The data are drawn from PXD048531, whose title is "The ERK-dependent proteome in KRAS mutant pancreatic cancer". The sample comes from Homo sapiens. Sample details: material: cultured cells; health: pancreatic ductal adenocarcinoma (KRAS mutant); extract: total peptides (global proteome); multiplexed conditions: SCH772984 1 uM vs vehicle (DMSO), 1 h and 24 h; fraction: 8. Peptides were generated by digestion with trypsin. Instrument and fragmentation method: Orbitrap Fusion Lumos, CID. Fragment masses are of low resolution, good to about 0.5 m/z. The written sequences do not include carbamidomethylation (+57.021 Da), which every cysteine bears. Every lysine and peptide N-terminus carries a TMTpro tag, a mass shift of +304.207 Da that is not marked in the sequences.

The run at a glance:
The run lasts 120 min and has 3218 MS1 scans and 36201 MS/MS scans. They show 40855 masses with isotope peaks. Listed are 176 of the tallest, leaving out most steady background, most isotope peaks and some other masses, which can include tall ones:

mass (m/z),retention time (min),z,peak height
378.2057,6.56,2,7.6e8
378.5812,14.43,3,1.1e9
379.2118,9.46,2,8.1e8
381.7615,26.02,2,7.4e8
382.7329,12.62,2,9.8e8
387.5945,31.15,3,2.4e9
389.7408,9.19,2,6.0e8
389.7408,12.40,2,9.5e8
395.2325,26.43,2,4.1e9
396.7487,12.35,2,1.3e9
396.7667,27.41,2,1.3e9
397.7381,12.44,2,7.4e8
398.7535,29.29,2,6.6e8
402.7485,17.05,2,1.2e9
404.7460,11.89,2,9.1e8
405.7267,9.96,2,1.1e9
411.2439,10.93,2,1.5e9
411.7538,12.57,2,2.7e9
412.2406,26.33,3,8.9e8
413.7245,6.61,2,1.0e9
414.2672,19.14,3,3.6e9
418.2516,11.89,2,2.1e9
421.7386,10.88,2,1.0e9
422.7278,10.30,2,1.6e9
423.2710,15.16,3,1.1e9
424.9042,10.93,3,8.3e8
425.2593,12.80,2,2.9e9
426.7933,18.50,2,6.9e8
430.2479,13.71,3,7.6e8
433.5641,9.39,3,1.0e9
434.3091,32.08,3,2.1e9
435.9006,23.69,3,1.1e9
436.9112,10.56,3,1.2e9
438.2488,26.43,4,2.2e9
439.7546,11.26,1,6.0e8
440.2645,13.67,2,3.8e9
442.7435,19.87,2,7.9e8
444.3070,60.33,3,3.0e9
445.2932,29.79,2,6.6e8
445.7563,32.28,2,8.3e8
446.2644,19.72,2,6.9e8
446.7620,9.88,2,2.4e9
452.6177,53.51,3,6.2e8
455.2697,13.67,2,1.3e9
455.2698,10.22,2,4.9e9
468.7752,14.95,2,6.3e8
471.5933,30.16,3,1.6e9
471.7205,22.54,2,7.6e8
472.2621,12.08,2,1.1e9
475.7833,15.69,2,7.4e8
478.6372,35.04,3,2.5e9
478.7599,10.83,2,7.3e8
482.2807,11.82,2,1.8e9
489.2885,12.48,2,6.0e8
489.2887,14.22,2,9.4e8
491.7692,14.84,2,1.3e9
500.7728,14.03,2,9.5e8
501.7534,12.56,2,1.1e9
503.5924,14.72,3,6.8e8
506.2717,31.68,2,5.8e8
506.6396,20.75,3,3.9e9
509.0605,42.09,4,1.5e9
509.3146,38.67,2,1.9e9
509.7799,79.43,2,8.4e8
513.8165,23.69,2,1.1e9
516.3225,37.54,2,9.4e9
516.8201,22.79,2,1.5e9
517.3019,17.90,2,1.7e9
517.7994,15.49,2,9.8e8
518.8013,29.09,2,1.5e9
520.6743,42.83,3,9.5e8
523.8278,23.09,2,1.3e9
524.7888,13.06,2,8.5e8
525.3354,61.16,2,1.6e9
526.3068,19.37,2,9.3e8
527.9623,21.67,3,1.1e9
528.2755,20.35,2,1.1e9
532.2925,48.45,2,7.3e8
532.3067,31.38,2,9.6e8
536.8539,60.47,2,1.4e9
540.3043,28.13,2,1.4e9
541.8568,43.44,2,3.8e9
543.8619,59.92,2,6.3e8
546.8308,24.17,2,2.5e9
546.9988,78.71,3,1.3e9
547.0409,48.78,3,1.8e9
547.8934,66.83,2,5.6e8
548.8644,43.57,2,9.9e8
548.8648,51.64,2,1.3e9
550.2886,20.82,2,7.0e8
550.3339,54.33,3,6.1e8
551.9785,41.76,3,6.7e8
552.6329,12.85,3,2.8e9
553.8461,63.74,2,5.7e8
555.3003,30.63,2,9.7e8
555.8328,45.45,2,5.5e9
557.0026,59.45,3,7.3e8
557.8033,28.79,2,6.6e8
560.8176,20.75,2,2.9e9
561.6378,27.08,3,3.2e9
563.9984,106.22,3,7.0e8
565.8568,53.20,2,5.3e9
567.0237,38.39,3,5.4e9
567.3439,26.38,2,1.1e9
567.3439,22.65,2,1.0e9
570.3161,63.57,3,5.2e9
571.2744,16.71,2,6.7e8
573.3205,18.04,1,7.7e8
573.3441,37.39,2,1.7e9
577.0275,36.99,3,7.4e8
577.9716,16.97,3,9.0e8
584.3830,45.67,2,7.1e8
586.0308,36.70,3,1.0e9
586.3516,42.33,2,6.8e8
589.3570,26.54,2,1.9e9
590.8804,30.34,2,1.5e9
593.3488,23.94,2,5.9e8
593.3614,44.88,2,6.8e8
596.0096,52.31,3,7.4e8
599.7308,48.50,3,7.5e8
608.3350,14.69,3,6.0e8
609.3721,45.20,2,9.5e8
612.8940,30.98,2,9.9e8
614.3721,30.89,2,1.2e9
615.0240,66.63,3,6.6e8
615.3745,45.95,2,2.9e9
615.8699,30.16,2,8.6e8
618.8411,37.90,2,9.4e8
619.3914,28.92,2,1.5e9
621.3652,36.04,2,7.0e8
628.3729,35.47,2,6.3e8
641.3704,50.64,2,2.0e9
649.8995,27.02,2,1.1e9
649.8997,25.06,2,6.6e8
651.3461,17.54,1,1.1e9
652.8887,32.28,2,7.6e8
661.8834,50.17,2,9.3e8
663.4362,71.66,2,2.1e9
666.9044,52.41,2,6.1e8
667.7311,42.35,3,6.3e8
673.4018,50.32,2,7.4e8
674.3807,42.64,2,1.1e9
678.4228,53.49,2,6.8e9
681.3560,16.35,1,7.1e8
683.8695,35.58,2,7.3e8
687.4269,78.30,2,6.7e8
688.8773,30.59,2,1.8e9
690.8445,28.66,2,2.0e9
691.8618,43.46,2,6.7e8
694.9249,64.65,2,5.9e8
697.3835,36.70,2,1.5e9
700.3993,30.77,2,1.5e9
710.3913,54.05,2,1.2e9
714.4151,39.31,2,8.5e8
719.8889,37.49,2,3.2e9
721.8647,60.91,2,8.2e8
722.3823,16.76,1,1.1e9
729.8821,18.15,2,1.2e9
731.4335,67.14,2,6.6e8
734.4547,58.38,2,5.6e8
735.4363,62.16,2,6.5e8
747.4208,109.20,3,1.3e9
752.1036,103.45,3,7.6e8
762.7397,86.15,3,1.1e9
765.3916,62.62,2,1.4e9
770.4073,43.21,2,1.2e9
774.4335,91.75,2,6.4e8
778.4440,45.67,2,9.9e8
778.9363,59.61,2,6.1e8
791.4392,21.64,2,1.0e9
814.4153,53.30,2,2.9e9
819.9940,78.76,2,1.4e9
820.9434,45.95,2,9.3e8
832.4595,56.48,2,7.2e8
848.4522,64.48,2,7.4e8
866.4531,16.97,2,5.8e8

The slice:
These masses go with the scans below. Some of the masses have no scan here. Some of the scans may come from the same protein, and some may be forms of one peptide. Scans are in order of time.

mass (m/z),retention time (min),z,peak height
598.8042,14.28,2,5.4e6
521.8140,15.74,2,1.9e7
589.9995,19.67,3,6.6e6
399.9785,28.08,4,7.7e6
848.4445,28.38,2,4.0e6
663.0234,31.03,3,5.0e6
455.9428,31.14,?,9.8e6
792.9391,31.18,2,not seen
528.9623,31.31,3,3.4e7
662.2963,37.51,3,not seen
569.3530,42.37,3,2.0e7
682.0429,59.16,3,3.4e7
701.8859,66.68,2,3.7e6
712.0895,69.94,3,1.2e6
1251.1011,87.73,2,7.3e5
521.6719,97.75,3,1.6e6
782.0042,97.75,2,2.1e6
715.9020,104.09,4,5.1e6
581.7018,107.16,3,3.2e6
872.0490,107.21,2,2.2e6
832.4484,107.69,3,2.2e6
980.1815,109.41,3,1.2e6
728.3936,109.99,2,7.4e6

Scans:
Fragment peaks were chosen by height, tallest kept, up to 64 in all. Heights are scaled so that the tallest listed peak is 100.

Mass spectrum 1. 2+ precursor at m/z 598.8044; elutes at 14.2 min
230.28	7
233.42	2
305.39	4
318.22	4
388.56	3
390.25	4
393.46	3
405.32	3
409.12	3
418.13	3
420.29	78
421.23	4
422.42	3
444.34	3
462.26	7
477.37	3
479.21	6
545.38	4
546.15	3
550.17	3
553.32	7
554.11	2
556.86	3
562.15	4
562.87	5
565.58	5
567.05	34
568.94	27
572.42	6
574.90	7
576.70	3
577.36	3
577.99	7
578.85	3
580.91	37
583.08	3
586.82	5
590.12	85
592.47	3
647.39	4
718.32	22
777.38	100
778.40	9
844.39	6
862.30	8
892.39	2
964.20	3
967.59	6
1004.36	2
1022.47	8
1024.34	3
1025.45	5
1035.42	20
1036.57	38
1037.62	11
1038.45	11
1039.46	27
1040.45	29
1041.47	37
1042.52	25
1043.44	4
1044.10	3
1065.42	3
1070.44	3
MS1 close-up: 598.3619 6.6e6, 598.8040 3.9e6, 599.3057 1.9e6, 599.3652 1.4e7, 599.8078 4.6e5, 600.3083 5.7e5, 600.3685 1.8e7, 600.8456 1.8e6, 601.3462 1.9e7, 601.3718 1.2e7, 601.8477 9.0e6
Matched peaks: y7 (777.38) | b1 (420.29) | b4 (718.32) | y7 M+1 (778.40) | b7 (1022.47) | b6 (862.30) | b6-H2O (844.39) | b3-H2O (572.42) | y4 (479.21) | b1 M+1 (421.23) | b2 (477.37) | b7-H2O (1004.36)
Putative peptide: DGIQGSCR (firm, 99%)
Protein: General transcription factor 3C polypeptide 1 (GTF3C1, Q12789)

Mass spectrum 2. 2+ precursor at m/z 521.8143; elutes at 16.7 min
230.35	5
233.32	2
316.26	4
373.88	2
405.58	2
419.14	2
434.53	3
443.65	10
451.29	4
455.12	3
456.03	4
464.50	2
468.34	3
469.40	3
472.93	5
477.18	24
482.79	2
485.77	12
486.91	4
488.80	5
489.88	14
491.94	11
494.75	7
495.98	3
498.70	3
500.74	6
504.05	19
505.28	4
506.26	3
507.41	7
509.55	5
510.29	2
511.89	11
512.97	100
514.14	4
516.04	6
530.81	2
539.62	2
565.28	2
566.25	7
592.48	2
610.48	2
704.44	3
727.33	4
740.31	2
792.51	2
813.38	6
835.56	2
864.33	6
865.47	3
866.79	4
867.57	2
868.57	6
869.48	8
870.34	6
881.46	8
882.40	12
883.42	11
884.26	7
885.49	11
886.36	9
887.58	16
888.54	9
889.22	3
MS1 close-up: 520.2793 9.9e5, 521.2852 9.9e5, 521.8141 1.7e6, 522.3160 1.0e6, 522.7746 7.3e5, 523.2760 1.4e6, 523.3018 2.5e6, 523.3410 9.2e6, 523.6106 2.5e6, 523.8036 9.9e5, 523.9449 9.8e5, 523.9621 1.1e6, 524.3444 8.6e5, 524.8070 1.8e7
Matched peaks: no assignments
Putative peptide: no peptide assigned

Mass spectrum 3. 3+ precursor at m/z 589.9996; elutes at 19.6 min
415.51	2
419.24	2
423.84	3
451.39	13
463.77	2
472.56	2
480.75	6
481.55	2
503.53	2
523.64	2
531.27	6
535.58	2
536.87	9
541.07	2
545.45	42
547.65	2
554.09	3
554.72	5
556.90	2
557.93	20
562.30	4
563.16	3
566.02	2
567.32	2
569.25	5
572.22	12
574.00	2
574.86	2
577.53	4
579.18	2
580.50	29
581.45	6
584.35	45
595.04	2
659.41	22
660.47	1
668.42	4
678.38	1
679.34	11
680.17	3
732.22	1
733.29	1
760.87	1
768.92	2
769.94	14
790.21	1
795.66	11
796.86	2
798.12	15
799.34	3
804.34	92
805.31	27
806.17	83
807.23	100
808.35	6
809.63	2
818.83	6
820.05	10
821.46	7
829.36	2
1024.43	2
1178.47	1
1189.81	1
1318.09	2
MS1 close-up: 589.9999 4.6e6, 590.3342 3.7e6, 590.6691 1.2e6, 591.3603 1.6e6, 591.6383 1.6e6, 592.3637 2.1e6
Matched peaks: precursor-H2O^3+ (584.35) | b7^2+ (545.45) | y2 (580.50) | b9^2+ (659.41) | y1 (451.39) | b2-H2O (572.22) | y3 (679.34) | y2 M+1 (581.45) | b6^2+ (480.75) | b5^2+ (423.84) | y3 M+1 (680.17) | b8^2+ (595.04)
Putative peptide: REGAQNEVEK (firm, 99%)
Protein: ATPase family gene 2 protein homolog A (AFG2A, Q8NB90)

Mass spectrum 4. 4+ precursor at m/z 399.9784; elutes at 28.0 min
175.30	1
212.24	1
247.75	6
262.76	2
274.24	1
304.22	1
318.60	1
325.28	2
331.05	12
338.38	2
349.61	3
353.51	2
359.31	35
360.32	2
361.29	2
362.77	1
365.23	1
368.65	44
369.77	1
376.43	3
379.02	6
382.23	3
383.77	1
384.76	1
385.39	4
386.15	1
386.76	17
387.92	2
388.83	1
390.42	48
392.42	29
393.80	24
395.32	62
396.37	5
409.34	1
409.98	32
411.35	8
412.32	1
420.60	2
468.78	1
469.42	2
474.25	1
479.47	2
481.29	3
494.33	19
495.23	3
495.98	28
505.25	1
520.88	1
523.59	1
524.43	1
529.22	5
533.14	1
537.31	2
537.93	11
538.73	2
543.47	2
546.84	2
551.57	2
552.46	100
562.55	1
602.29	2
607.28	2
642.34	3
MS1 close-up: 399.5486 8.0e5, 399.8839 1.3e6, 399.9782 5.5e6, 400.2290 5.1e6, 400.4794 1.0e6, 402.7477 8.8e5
Matched peaks: b7^2+ (552.46) | y3 (395.32) | b4^2+ (390.42) | b7^3+ (368.65) | y7^2+ (409.98) | b1 (392.42) | b6^2+ (495.98) | y4 (494.33) | b6^3+ (331.05) | y3 M+1 (396.37) | b3 (642.34) | y4 M+1 (495.23) | y5 (607.28) | y9^2+ (546.84) | y2 (338.38)
Putative peptide: SLHHPNIVGYR (firm, 99%)
Protein: Lymphokine-activated killer T-cell-originated protein kinase (PBK, Q96KB5)

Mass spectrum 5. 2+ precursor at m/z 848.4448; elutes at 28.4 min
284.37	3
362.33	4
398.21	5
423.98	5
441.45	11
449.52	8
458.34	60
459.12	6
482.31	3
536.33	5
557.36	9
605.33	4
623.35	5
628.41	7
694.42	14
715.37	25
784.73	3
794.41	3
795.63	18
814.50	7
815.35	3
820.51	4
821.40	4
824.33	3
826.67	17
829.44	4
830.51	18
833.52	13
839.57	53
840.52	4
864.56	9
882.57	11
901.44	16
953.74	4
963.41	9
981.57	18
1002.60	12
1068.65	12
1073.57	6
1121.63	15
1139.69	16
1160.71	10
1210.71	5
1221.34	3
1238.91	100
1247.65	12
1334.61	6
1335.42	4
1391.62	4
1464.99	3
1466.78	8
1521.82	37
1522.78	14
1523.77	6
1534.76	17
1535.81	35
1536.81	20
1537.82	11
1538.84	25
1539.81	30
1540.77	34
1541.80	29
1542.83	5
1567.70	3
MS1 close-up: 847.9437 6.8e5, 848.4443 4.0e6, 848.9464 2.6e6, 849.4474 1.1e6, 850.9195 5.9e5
Matched peaks: b11 (1238.91) | y4 (458.34) | precursor-H2O^2+ (839.57) | b14 (1521.82) | y7 (715.37) | b8 (981.57) | b6 (795.63) | b10 (1139.69) | y9 (901.44) | b10-H2O (1121.63) | b14 M+1 (1522.78) | b5 (694.42) | y10 (1002.60) | b9 (1068.65) | y13 (1247.65) | b7 (882.57) | y12 (1160.71) | y5 (557.36) | b7-H2O (864.56) | b2 (449.52) | y8 (814.50) | y6 (628.41) | y11 (1073.57) | y14 (1334.61) | b4 (623.35) | a11 (1210.71) | b3 (536.33) | b1 (362.33) | y14 M+1 (1335.42) | b4-H2O (605.33) | y8 M+1 (815.35)
Putative peptide: GSSSATSVSAVPADR (firm, 99%)
Protein: Zinc finger protein 185 (ZNF185, O15231)

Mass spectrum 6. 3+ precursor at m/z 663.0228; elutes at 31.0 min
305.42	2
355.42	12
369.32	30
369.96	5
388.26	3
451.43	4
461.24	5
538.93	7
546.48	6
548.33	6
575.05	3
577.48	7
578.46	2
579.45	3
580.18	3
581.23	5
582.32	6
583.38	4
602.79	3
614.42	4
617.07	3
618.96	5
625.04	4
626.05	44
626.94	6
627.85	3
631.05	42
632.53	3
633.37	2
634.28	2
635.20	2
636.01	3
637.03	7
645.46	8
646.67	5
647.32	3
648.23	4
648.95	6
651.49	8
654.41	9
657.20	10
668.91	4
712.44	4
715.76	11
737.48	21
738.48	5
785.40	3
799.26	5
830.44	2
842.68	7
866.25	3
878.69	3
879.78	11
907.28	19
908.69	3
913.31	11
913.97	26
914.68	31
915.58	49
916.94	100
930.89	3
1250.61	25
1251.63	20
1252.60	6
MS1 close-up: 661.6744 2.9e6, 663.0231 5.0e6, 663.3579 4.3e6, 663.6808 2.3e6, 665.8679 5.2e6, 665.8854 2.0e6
Matched peaks: y11^2+ (626.05) | b3-NH3 (914.68) | b1^2+ (369.32) | y11 (1250.61) | b1 (737.48) | y11 M+1 (1251.63) | b11^2+ (907.28) | precursor-H2O^3+ (657.20) | y5 (651.49) | b10^2+ (842.68) | y10^2+ (577.48) | b1 M+1 (738.48) | b7^2+ (668.91)
Putative peptide: KPPCGSTPYSER (firm, 98%)
Protein: Zinc finger protein 185 (ZNF185, O15231)

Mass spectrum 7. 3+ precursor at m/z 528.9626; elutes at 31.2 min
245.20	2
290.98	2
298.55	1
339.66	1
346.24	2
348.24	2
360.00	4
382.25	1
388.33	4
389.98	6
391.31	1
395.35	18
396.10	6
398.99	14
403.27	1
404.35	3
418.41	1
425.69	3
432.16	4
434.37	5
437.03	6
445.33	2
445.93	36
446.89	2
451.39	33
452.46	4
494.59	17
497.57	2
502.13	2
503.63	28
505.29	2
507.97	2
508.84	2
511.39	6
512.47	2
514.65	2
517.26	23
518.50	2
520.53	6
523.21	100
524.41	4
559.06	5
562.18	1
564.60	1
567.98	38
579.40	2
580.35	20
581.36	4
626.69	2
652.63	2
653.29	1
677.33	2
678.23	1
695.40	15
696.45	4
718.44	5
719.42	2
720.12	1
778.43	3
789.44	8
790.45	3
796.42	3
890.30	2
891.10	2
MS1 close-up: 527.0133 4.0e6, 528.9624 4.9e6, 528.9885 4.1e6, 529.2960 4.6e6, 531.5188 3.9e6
Matched peaks: precursor-H2O^3+ (523.21) | b8^2+ (567.98) | b6^2+ (445.93) | y1 (451.39) | b7^2+ (503.63) | y2 (580.35) | b5^2+ (395.35) | b7-H2O^2+ (494.59) | y3 (695.40) | y4^2+ (398.99) | b5 (789.44) | b4 (718.44) | y3 M+1 (696.45) | y2 M+1 (581.36) | y1 M+1 (452.46) | b5 M+1 (790.45) | y4 (796.42) | y4-H2O (778.43) | b1 (404.35) | b4 M+1 (719.42)
Putative peptide: VEGQATDEK (firm, 99%)
Protein: SWI/SNF complex subunit SMARCC2 (SMARCC2, Q8TAQ2)

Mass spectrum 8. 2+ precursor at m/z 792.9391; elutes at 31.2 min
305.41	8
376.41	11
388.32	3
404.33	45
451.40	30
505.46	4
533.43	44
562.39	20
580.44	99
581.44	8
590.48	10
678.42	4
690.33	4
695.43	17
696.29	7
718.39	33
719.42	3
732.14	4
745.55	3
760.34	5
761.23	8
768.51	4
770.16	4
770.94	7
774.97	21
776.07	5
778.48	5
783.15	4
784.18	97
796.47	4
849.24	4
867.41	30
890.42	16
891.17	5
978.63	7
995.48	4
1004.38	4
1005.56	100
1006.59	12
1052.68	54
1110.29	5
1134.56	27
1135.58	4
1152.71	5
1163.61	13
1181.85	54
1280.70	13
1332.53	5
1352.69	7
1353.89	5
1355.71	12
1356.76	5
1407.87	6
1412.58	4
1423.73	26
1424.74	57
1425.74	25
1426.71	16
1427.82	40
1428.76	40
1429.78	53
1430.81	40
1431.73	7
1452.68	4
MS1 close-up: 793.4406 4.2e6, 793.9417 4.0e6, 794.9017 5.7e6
The same neutral mass as scan 7, in a different charge state and at about the same time. Recurring here: that scan's b1, b4, y1, y2, y3 and y4.
Matched peaks: b7 (1005.56) | y2 (580.44) | precursor-H2O^2+ (784.18) | y7 (1052.68) | y8 (1181.85) | b1 (404.33) | b2 (533.43) | b4 (718.39) | y1 (451.40) | y5 (867.41) | b8 (1134.56) | a3 or y2-H2O (562.39) | y3 (695.43) | b6 (890.42) | y8-H2O (1163.61) | b7 M+1 (1006.59) | a1 (376.41) | b3 (590.48) | y2 M+1 (581.44) | y6-NH3 (978.63) | y3 M+1 (696.29) | y4-H2O (778.48) | a2 (505.46) | y3-NH3 (678.42) | b8 M+1 (1135.58) | y4 (796.47) | y6 (995.48) | b4 M+1 (719.42)
Putative peptide: VEGQATDEK (firm, 99%)
Protein: SWI/SNF complex subunit SMARCC2 (SMARCC2, Q8TAQ2)

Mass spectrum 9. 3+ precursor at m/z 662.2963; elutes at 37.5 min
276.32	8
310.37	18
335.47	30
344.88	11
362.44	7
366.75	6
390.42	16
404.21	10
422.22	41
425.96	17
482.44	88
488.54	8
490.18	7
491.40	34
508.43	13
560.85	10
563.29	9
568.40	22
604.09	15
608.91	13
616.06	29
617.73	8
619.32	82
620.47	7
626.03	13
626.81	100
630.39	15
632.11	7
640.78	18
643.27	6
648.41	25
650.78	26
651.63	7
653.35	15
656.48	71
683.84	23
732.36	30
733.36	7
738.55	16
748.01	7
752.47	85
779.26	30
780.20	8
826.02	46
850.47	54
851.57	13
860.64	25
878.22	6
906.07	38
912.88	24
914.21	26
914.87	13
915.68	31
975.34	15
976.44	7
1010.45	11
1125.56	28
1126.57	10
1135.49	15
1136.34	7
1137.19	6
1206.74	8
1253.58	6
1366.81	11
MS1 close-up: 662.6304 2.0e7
Matched peaks: y3 (482.44) | b10^2+ (752.47) | y4 (619.32) | precursor-H2O^3+ (656.48) | b5 (850.47) | b11^2+ (826.02) | b12^2+ (906.07) | b2 (491.40) | y5 (732.36) | b4 (779.26) | y2 (335.47) | b7 (1125.56) | y6 (860.64) | b9^2+ (683.84) | y8^2+ (568.40) | y4^2+ (310.37) | b5^2+ (425.96) | b4^2+ (390.42) | y9^2+ (604.09) | y8 (1135.49) | y7 (975.34) | b5 M+1 (851.57) | b9 (1366.81) | b6 (1010.45) | b7 M+1 (1126.57) | b7^2+ (563.29) | y9 (1206.74) | y7^2+ (488.54) | b4 M+1 (780.20) | y5 M+1 (733.36) | y4 M+1 (620.47) | y8 M+1 (1136.34) | y11^2+ (748.01) | b1 (362.44) | y7 M+1 (976.44) | y5^2+ (366.75) | b8 (1253.58)
Putative peptide: GECQACDQLHFCR (firm, 99%)
Protein: Zinc finger CCCH-type antiviral protein 1-like (ZC3HAV1L, Q96H79)

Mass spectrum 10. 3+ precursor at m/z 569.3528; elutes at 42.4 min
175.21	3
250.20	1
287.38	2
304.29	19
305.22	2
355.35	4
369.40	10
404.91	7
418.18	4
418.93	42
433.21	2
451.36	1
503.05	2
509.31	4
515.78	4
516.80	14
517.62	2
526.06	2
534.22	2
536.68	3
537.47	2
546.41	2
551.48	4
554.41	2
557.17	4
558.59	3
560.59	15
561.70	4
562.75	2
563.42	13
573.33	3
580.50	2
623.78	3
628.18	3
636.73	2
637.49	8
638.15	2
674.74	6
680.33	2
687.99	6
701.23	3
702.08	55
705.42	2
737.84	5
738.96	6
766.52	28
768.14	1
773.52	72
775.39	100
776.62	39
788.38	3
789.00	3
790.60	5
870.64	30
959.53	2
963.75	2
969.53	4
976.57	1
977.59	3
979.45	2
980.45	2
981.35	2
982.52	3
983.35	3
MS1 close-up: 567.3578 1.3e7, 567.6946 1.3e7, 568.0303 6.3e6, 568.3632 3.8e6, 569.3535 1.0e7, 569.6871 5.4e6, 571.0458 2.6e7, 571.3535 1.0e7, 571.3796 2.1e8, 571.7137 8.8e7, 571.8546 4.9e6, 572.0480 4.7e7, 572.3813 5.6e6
Matched peaks: y6 (773.52) | b7^2+ (702.08) | b2^2+ (418.93) | y7 (870.64) | b8^2+ (766.52) | y2 (304.29) | b4^2+ (516.80) | precursor-H2O^3+ (563.42) | b1^2+ (369.40) | b6^2+ (637.49) | b1 (737.84) | y1 (175.21)
Putative peptide: KVPVIQEER (firm, 99%)
Protein: Non-structural maintenance of chromosomes element 4 homolog A (NSMCE4A, Q9NXX6)

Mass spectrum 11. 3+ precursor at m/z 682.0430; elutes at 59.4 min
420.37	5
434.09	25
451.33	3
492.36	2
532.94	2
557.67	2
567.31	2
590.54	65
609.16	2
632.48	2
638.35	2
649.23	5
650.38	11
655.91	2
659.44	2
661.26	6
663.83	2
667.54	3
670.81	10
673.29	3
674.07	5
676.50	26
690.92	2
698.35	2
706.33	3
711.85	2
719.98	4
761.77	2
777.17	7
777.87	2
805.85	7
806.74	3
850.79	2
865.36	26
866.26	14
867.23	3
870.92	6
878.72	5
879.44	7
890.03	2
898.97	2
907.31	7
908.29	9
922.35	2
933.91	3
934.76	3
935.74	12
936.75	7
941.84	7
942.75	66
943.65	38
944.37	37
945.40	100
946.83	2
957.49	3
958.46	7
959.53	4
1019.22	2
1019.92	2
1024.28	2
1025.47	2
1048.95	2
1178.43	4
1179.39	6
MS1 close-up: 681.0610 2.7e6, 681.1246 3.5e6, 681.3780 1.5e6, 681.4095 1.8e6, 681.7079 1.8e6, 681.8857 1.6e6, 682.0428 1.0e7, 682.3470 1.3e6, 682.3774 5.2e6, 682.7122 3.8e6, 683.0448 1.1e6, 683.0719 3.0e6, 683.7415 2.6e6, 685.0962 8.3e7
Matched peaks: b3-H2O (945.40) | b5^2+ (590.54) | y7 (865.36) | b1 (434.09) | b11^2+ (935.74) | y11^2+ (805.85) | b5 (1179.39) | y10 (1178.43) | b6^2+ (655.91)
Putative peptide: EKPTDMQNFGLR (firm, 99%)
Protein: SWI/SNF complex subunit SMARCC2 (SMARCC2, Q8TAQ2)

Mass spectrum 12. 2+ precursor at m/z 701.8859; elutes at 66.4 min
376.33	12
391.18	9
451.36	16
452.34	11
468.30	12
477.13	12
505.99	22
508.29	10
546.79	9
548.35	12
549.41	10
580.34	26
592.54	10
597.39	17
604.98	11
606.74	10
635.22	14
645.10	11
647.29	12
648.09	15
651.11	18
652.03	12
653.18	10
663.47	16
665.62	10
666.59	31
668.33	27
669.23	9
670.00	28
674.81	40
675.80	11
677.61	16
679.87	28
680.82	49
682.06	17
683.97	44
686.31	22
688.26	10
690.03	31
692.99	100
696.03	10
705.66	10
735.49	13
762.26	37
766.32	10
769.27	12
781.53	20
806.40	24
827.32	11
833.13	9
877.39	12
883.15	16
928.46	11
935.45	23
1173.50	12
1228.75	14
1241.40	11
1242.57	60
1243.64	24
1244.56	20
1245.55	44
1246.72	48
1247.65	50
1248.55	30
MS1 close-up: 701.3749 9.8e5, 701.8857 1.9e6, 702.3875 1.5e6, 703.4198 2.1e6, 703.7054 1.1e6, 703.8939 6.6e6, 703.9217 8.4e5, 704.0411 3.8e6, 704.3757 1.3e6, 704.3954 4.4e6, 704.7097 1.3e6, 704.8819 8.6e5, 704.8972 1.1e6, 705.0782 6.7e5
Matched peaks: precursor-H2O^2+ (692.99) | b3 (668.33) | y7 (806.40) | y8 (935.45) | b4 (781.53) | b2 (597.39) | b8 (1228.75) | y6 (735.49) | b1 (468.30) | b3 M+1 (669.23)
Putative peptide: YEALQTFAR (firm, 99%)
Protein: Transcription factor MafG (MAFG, O15525) (or a close relative)

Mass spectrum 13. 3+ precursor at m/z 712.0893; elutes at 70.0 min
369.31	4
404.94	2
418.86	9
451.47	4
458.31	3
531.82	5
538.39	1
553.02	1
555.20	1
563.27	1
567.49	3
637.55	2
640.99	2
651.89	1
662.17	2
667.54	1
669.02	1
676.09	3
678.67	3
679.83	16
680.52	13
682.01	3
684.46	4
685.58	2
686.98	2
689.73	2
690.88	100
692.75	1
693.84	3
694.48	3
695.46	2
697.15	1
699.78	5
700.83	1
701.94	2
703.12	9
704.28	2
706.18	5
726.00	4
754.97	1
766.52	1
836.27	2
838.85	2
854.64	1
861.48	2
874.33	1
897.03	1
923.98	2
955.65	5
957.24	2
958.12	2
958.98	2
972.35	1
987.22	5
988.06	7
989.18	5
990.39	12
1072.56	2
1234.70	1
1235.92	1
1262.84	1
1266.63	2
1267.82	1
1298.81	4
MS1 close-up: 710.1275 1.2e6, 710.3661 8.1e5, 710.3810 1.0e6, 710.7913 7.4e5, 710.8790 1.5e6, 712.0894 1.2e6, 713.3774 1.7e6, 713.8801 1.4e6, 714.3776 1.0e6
Matched peaks: b2^2+ or y8-H2O^2+ (418.86) | precursor-H2O^3+ (706.18) | b8^2+ (726.00) | y6 (684.46) | y12 (1298.81) | y4 (458.31) | b5^2+ (567.49) | b12^2+ (923.98) | y6 M+1 (685.58)
Putative peptide: KVPEAM[Oxidation]GLPEAVLR (firm, 99%)
Protein: Inositol 1,4,5-trisphosphate receptor-interacting protein (ITPRIP, Q8IWB1)

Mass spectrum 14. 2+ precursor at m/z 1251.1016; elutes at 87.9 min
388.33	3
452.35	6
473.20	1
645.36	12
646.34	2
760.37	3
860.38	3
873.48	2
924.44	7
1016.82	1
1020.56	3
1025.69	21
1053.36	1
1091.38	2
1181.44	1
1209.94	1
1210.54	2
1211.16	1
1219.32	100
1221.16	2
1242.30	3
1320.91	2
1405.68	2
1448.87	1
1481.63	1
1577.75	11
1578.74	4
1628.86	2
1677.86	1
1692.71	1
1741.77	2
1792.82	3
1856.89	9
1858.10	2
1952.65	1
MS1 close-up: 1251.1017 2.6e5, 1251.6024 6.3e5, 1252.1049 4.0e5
Matched peaks: y18^2+ (1025.69) | y6 (645.36) | y14 (1577.75) | b13 (1856.89) | b5 (924.44) | b1 (452.35) | y14 M+1 (1578.74) | y9 (1020.56) | y7 (760.37) | precursor-H2O^2+ (1242.30) | y8 (873.48) | b12 (1741.77) | b11 (1628.86) | b10 (1481.63)
Putative peptide: M[Oxidation]PPYDEQTQAFIDAAQEAR (firm, 99%)
Protein: Glucosidase 2 subunit beta (PRKCSH, P14314)

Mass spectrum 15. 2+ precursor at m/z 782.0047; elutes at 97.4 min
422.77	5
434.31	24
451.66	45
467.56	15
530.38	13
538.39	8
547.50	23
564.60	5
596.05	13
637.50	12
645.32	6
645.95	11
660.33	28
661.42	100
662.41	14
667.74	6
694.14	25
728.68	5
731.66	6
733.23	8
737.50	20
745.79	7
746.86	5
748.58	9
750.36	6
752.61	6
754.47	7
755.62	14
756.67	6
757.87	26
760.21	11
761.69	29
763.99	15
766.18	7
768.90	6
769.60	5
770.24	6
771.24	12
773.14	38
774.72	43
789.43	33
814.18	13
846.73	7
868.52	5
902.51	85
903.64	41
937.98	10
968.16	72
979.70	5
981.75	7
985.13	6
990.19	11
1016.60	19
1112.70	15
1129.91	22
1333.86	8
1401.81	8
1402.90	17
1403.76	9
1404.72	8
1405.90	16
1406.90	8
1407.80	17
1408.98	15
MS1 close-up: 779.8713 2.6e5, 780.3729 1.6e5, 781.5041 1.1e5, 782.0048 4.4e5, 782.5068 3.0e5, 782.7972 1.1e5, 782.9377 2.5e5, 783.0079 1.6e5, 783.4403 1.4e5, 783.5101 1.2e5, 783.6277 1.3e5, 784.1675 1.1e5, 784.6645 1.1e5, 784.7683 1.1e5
Matched peaks: y3 (661.42) | b5 (902.51) | y4 (774.72) | y5 (903.64) | precursor-H2O^2+ (773.14) | b4 (789.43) | b3 (660.33) | b1 (434.31) | b2 or y2-NH3 (547.50) | y7 (1129.91) | y6 (1016.60) | b7 (1112.70) | y3 M+1 (662.41) | b6-H2O (981.75) | y2 (564.60)
Putative peptide: EIIELPLK (firm, 99%)
Protein: ATPase family gene 2 protein homolog A (AFG2A, Q8NB90)

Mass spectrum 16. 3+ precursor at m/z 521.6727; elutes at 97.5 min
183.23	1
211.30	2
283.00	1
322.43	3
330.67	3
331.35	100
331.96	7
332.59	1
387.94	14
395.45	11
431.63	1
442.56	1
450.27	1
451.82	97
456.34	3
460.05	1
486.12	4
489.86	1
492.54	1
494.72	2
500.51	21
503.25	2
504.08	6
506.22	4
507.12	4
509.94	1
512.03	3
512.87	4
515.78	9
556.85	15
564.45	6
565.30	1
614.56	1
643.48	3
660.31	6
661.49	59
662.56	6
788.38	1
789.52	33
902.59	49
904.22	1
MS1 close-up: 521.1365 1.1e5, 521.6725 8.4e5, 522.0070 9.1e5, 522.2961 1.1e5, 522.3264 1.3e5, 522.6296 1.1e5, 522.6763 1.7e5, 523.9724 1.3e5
The same neutral mass as scan 15, in a different charge state and at about the same time. Shared peaks include that scan's b4, b5, y2 and y3.
Matched peaks: y3^2+ (331.35) | b5^2+ (451.82) | y3 (661.49) | b5 (902.59) | b4 (789.52) | b6^2+ (500.51) | b7^2+ (556.85) | y4^2+ (387.94) | b4^2+ (395.45) | precursor-H2O^3+ (515.78) | y2 (564.45) | y3 M+1 (662.56) | y2 M+1 (565.30)
Putative peptide: EIIELPLK (firm, 99%)
Protein: ATPase family gene 2 protein homolog A (AFG2A, Q8NB90)

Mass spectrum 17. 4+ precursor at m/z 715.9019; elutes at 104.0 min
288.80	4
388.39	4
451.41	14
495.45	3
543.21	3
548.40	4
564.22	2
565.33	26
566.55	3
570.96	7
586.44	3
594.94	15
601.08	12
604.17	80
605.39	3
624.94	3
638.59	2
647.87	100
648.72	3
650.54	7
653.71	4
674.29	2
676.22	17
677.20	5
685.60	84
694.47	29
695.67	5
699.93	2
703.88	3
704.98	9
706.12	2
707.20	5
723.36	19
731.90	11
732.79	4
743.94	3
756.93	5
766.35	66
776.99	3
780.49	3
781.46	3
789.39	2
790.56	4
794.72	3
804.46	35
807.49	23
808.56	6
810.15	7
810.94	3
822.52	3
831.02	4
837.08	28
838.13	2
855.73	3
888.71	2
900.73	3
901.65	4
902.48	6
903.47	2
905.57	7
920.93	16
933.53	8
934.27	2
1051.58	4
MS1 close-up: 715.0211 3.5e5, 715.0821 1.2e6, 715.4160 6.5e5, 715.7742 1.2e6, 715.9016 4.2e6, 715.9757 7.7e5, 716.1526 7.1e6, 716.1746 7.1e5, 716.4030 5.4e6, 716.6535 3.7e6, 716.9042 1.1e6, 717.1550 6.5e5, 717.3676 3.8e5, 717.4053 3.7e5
Matched peaks: b14^3+ (647.87) | b15^3+ (685.60) | b13^3+ (604.17) | b17^3+ (766.35) | b18^3+ (804.46) | y3 (694.47) | b12^2+ (837.08) | y2 (565.33) | y4 (807.49) | y7^2+ (594.94) | y1 (451.41) | b8^2+ (601.08) | b10^2+ (731.90) | b13^2+ (905.57) | b9^2+ (650.54) | y4 M+1 (808.56) | y3 M+1 (695.67) | y11^2+ (831.02) | y6 (1051.58) | b11^2+ (780.49) | y9^2+ (699.93) | y12^2+ (888.71)
Putative peptide: RDPVALEDVYPIHMILENK (firm, 99%)
Protein: General transcription factor 3C polypeptide 1 (GTF3C1, Q12789)

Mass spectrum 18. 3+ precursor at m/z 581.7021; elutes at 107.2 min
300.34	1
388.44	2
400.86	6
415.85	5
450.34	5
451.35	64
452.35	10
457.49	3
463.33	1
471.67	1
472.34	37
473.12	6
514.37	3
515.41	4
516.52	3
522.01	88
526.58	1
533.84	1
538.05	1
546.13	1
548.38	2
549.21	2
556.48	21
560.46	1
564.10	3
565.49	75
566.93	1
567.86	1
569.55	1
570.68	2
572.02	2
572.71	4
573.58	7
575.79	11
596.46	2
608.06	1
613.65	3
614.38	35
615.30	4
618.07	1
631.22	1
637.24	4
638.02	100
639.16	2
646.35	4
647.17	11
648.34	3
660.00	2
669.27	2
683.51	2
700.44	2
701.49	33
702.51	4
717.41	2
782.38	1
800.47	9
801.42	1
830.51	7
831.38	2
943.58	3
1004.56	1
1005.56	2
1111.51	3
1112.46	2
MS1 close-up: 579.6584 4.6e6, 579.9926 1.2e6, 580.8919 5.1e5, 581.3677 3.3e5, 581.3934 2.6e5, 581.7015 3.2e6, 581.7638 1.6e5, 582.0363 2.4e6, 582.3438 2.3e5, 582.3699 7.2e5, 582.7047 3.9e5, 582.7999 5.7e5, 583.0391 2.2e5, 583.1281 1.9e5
Matched peaks: b9-H2O^2+ (638.02) | b7^2+ (522.01) | b8^2+ (565.49) | y1 (451.35) | b6^2+ (472.34) | y2 (614.38) | y3 (701.49) | b8-H2O^2+ (556.48) | b9^2+ (647.17) | precursor-H2O^3+ (575.79) | y1 M+1 (452.35) | y4 (800.47) | b5 (830.51) | y4^2+ (400.86) | b5^2+ (415.85) | y3 M+1 (702.51) | y2 M+1 (615.30) | b6 (943.58) | y5^2+ (457.49) | b5 M+1 (831.38) | y4 M+1 (801.42)
Putative peptide: EILGIIVSYK (good, 85%); alternatively ELLGILVSYK (speculative, 10%)
The sequence fits with Ile and with Leu.
Protein: Beta-arrestin-1 (ARRB1, P49407) (or a close relative)

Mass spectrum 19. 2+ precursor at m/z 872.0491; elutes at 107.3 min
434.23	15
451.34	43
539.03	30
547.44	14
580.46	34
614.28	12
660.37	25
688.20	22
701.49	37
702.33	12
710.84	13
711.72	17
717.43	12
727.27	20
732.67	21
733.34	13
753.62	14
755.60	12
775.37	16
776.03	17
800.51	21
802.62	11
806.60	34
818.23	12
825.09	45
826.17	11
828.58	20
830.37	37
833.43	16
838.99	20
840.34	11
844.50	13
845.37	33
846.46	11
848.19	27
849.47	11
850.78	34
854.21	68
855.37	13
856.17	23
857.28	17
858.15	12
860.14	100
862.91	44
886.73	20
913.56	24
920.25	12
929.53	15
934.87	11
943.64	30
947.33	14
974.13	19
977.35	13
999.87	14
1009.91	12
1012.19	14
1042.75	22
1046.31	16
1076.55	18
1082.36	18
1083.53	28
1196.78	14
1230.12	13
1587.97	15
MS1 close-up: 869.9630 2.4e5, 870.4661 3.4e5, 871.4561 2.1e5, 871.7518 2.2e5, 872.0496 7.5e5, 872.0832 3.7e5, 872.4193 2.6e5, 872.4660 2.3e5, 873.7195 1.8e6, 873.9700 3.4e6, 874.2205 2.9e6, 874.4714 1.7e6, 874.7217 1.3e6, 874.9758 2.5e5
Same neutral mass as scan 18, at another charge and at about the same time. The peaks in common include that scan's b5, b6, y1, y2, y3 and y4.
Matched peaks: precursor-H2O^2+ (862.91) | y1 (451.34) | b5 (830.37) | y3 (701.49) | b6 (943.64) | y7 (1083.53) | b3 (660.37) | y5 (913.56) | b7 (1042.75) | y4 (800.51) | b1 (434.23) | y8 (1196.78) | b2 (547.44) | y2 (614.28) | y3 M+1 (702.33) | b4 (717.43)
Putative peptide: EILGIIVSYK (good, 85%); alternatively ELLGILVSYK (speculative, 10%)
The sequence fits with Ile and with Leu.
Protein: Beta-arrestin-1 (ARRB1, P49407) (or a close relative)

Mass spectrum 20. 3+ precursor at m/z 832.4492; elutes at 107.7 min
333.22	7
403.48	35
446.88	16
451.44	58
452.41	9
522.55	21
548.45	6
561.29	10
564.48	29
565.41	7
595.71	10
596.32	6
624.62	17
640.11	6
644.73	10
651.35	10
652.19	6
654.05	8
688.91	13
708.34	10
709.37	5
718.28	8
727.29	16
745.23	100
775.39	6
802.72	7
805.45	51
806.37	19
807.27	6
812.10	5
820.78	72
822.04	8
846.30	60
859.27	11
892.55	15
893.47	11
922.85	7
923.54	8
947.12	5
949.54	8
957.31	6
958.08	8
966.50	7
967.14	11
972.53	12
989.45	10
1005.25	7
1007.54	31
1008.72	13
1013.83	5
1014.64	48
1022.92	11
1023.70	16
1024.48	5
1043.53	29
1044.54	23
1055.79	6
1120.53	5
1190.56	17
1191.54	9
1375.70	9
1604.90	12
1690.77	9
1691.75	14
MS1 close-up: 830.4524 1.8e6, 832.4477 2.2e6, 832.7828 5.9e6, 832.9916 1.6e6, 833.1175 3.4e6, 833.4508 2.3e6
Matched peaks: b10^2+ (745.23) | b12^2+ (846.30) | y1 (451.44) | y5 (805.45) | y16^2+ (1014.64) | y5^2+ (403.48) | y7 (1007.54) | y2 (564.48) | b6 (1043.53) | b6 M+1 (1044.54) | y5 M+1 (806.37) | b8^2+ or y9^2+ (624.62) | b7 (1190.56) | y6^2+ (446.88) | y6 (892.55) | y7 M+1 (1008.72) | b5 (972.53) | b4 (859.27) | y6 M+1 (893.47) | b16^2+ (1022.92) | y3 (651.35) | y8^2+ (561.29) | y4 (708.34) | b12 (1690.77) | y1 M+1 (452.41) | b9 (1375.70) | b7 M+1 (1191.54) | y2 M+1 (565.41) | b14^2+ (922.85) | b15^2+ (966.50) | y3 M+1 (652.19) | y4 M+1 (709.37) | y8 (1120.53)
Putative peptide: YEFDLAFGQLDSPGSLK (firm, 99%)
Protein: Inositol 1,4,5-trisphosphate receptor-interacting protein (ITPRIP, Q8IWB1)

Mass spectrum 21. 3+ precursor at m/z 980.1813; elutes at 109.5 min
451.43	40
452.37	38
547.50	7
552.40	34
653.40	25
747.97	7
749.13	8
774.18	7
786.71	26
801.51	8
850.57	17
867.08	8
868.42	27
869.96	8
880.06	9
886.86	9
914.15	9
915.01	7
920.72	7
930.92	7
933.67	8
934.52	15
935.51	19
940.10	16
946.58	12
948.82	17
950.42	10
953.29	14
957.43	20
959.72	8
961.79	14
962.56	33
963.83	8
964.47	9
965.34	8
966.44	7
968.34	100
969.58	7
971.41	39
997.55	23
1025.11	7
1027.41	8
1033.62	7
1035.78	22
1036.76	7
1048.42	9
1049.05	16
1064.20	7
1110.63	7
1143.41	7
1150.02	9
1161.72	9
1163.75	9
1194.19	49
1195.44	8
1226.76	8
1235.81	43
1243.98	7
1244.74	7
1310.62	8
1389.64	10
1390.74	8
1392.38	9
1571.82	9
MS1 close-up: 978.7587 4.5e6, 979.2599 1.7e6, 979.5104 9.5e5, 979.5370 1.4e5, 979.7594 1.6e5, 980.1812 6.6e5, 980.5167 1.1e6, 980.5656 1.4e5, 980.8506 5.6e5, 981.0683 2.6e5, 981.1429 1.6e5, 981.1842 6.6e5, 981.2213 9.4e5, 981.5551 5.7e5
Matched peaks: b18^2+ (1194.19) | b19-H2O^2+ (1235.81) | y1 (451.43) | b14^2+ (971.41) | y2 (552.40) | b14-H2O^2+ (962.56) | y5 (868.42) | b11^2+ (786.71) | y3 (653.40) | y6 (997.55) | b6 (935.51) | y5-H2O (850.57) | b7 (1048.42) | b8 (1163.75) | b11 (1571.82) | y10-H2O^2+ (749.13) | y18^2+ (1195.44) | b9 (1310.62) | y7 (1110.63)
Putative peptide: FPSEGLLDFNFEQLESQTTK (firm, 99%)
Protein: Zinc finger protein 106 (ZNF106, Q9H2Y7)

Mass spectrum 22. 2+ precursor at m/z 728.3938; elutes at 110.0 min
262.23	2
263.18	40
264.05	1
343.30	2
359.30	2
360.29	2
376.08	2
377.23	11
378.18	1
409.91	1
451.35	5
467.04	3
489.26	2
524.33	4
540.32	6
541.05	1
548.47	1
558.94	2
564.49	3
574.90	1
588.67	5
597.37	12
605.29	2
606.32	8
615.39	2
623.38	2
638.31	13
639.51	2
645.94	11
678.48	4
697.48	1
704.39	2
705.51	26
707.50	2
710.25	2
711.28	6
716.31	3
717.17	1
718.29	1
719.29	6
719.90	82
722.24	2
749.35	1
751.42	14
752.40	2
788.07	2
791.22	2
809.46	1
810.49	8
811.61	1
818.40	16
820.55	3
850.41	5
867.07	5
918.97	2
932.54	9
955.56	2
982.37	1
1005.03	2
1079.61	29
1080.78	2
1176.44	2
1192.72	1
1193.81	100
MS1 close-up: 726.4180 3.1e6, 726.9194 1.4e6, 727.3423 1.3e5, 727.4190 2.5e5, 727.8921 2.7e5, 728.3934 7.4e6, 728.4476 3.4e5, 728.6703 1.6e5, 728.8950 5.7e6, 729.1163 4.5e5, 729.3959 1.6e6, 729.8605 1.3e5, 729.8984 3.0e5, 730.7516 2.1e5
Matched peaks: no assignments
Putative peptide: no reliable match

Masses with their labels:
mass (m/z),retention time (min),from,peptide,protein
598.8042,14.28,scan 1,DGIQGSCR,GTF3C1
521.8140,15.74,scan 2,unlabelled,-
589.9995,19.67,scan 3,REGAQNEVEK,AFG2A
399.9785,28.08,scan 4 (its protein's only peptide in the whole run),SLHHPNIVGYR,PBK (rests on one peptide)
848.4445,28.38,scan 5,GSSSATSVSAVPADR,ZNF185
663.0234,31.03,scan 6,KPPCGSTPYSER,ZNF185
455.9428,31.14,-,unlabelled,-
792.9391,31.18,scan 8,VEGQATDEK,SMARCC2
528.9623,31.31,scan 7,VEGQATDEK,SMARCC2
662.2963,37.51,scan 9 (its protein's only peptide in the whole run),GECQACDQLHFCR,ZC3HAV1L (rests on one peptide)
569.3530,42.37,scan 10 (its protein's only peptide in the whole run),KVPVIQEER,NSMCE4A (rests on one peptide)
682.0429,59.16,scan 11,EKPTDMQNFGLR,SMARCC2
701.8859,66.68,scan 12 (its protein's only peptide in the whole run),YEALQTFAR,MAFG (or a close relative) (rests on one peptide)
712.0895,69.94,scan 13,KVPEAM[Oxidation]GLPEAVLR,ITPRIP
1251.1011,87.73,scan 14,M[Oxidation]PPYDEQTQAFIDAAQEAR,PRKCSH
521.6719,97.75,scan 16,EIIELPLK,AFG2A
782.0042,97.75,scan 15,EIIELPLK,AFG2A
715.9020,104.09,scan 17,RDPVALEDVYPIHMILENK,GTF3C1
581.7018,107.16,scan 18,EILGIIVSYK,ARRB1 (or a close relative)
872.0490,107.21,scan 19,EILGIIVSYK,ARRB1 (or a close relative)
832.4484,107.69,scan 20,YEFDLAFGQLDSPGSLK,ITPRIP
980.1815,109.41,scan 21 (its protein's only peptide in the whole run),FPSEGLLDFNFEQLESQTTK,ZNF106 (rests on one peptide)
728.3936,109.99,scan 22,unlabelled,-

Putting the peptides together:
- Scans 1 and 17: 2 peptides of General transcription factor 3C polypeptide 1 (GTF3C1, Q12789). These scans cover residues 89-115 of its 2109 residues.
- Scans 3, 15 and 16: 2 peptides of ATPase family gene 2 protein homolog A (AFG2A, Q8NB90). These scans cover residues 367-374 and 462-471 of its 893 residues.
- Scans 5 and 6: 2 peptides of Zinc finger protein 185 (ZNF185, O15231). These scans cover residues 372-386 and 612-623 of its 689 residues.
- Scans 7, 8 and 11: 2 peptides of SWI/SNF complex subunit SMARCC2 (SMARCC2, Q8TAQ2). These scans cover residues 567-578 and 761-769 of its 1214 residues.
- Scans 13 and 20: 2 peptides of Inositol 1,4,5-trisphosphate receptor-interacting protein (ITPRIP, Q8IWB1). These scans cover residues 319-335 and 483-496 of its 547 residues.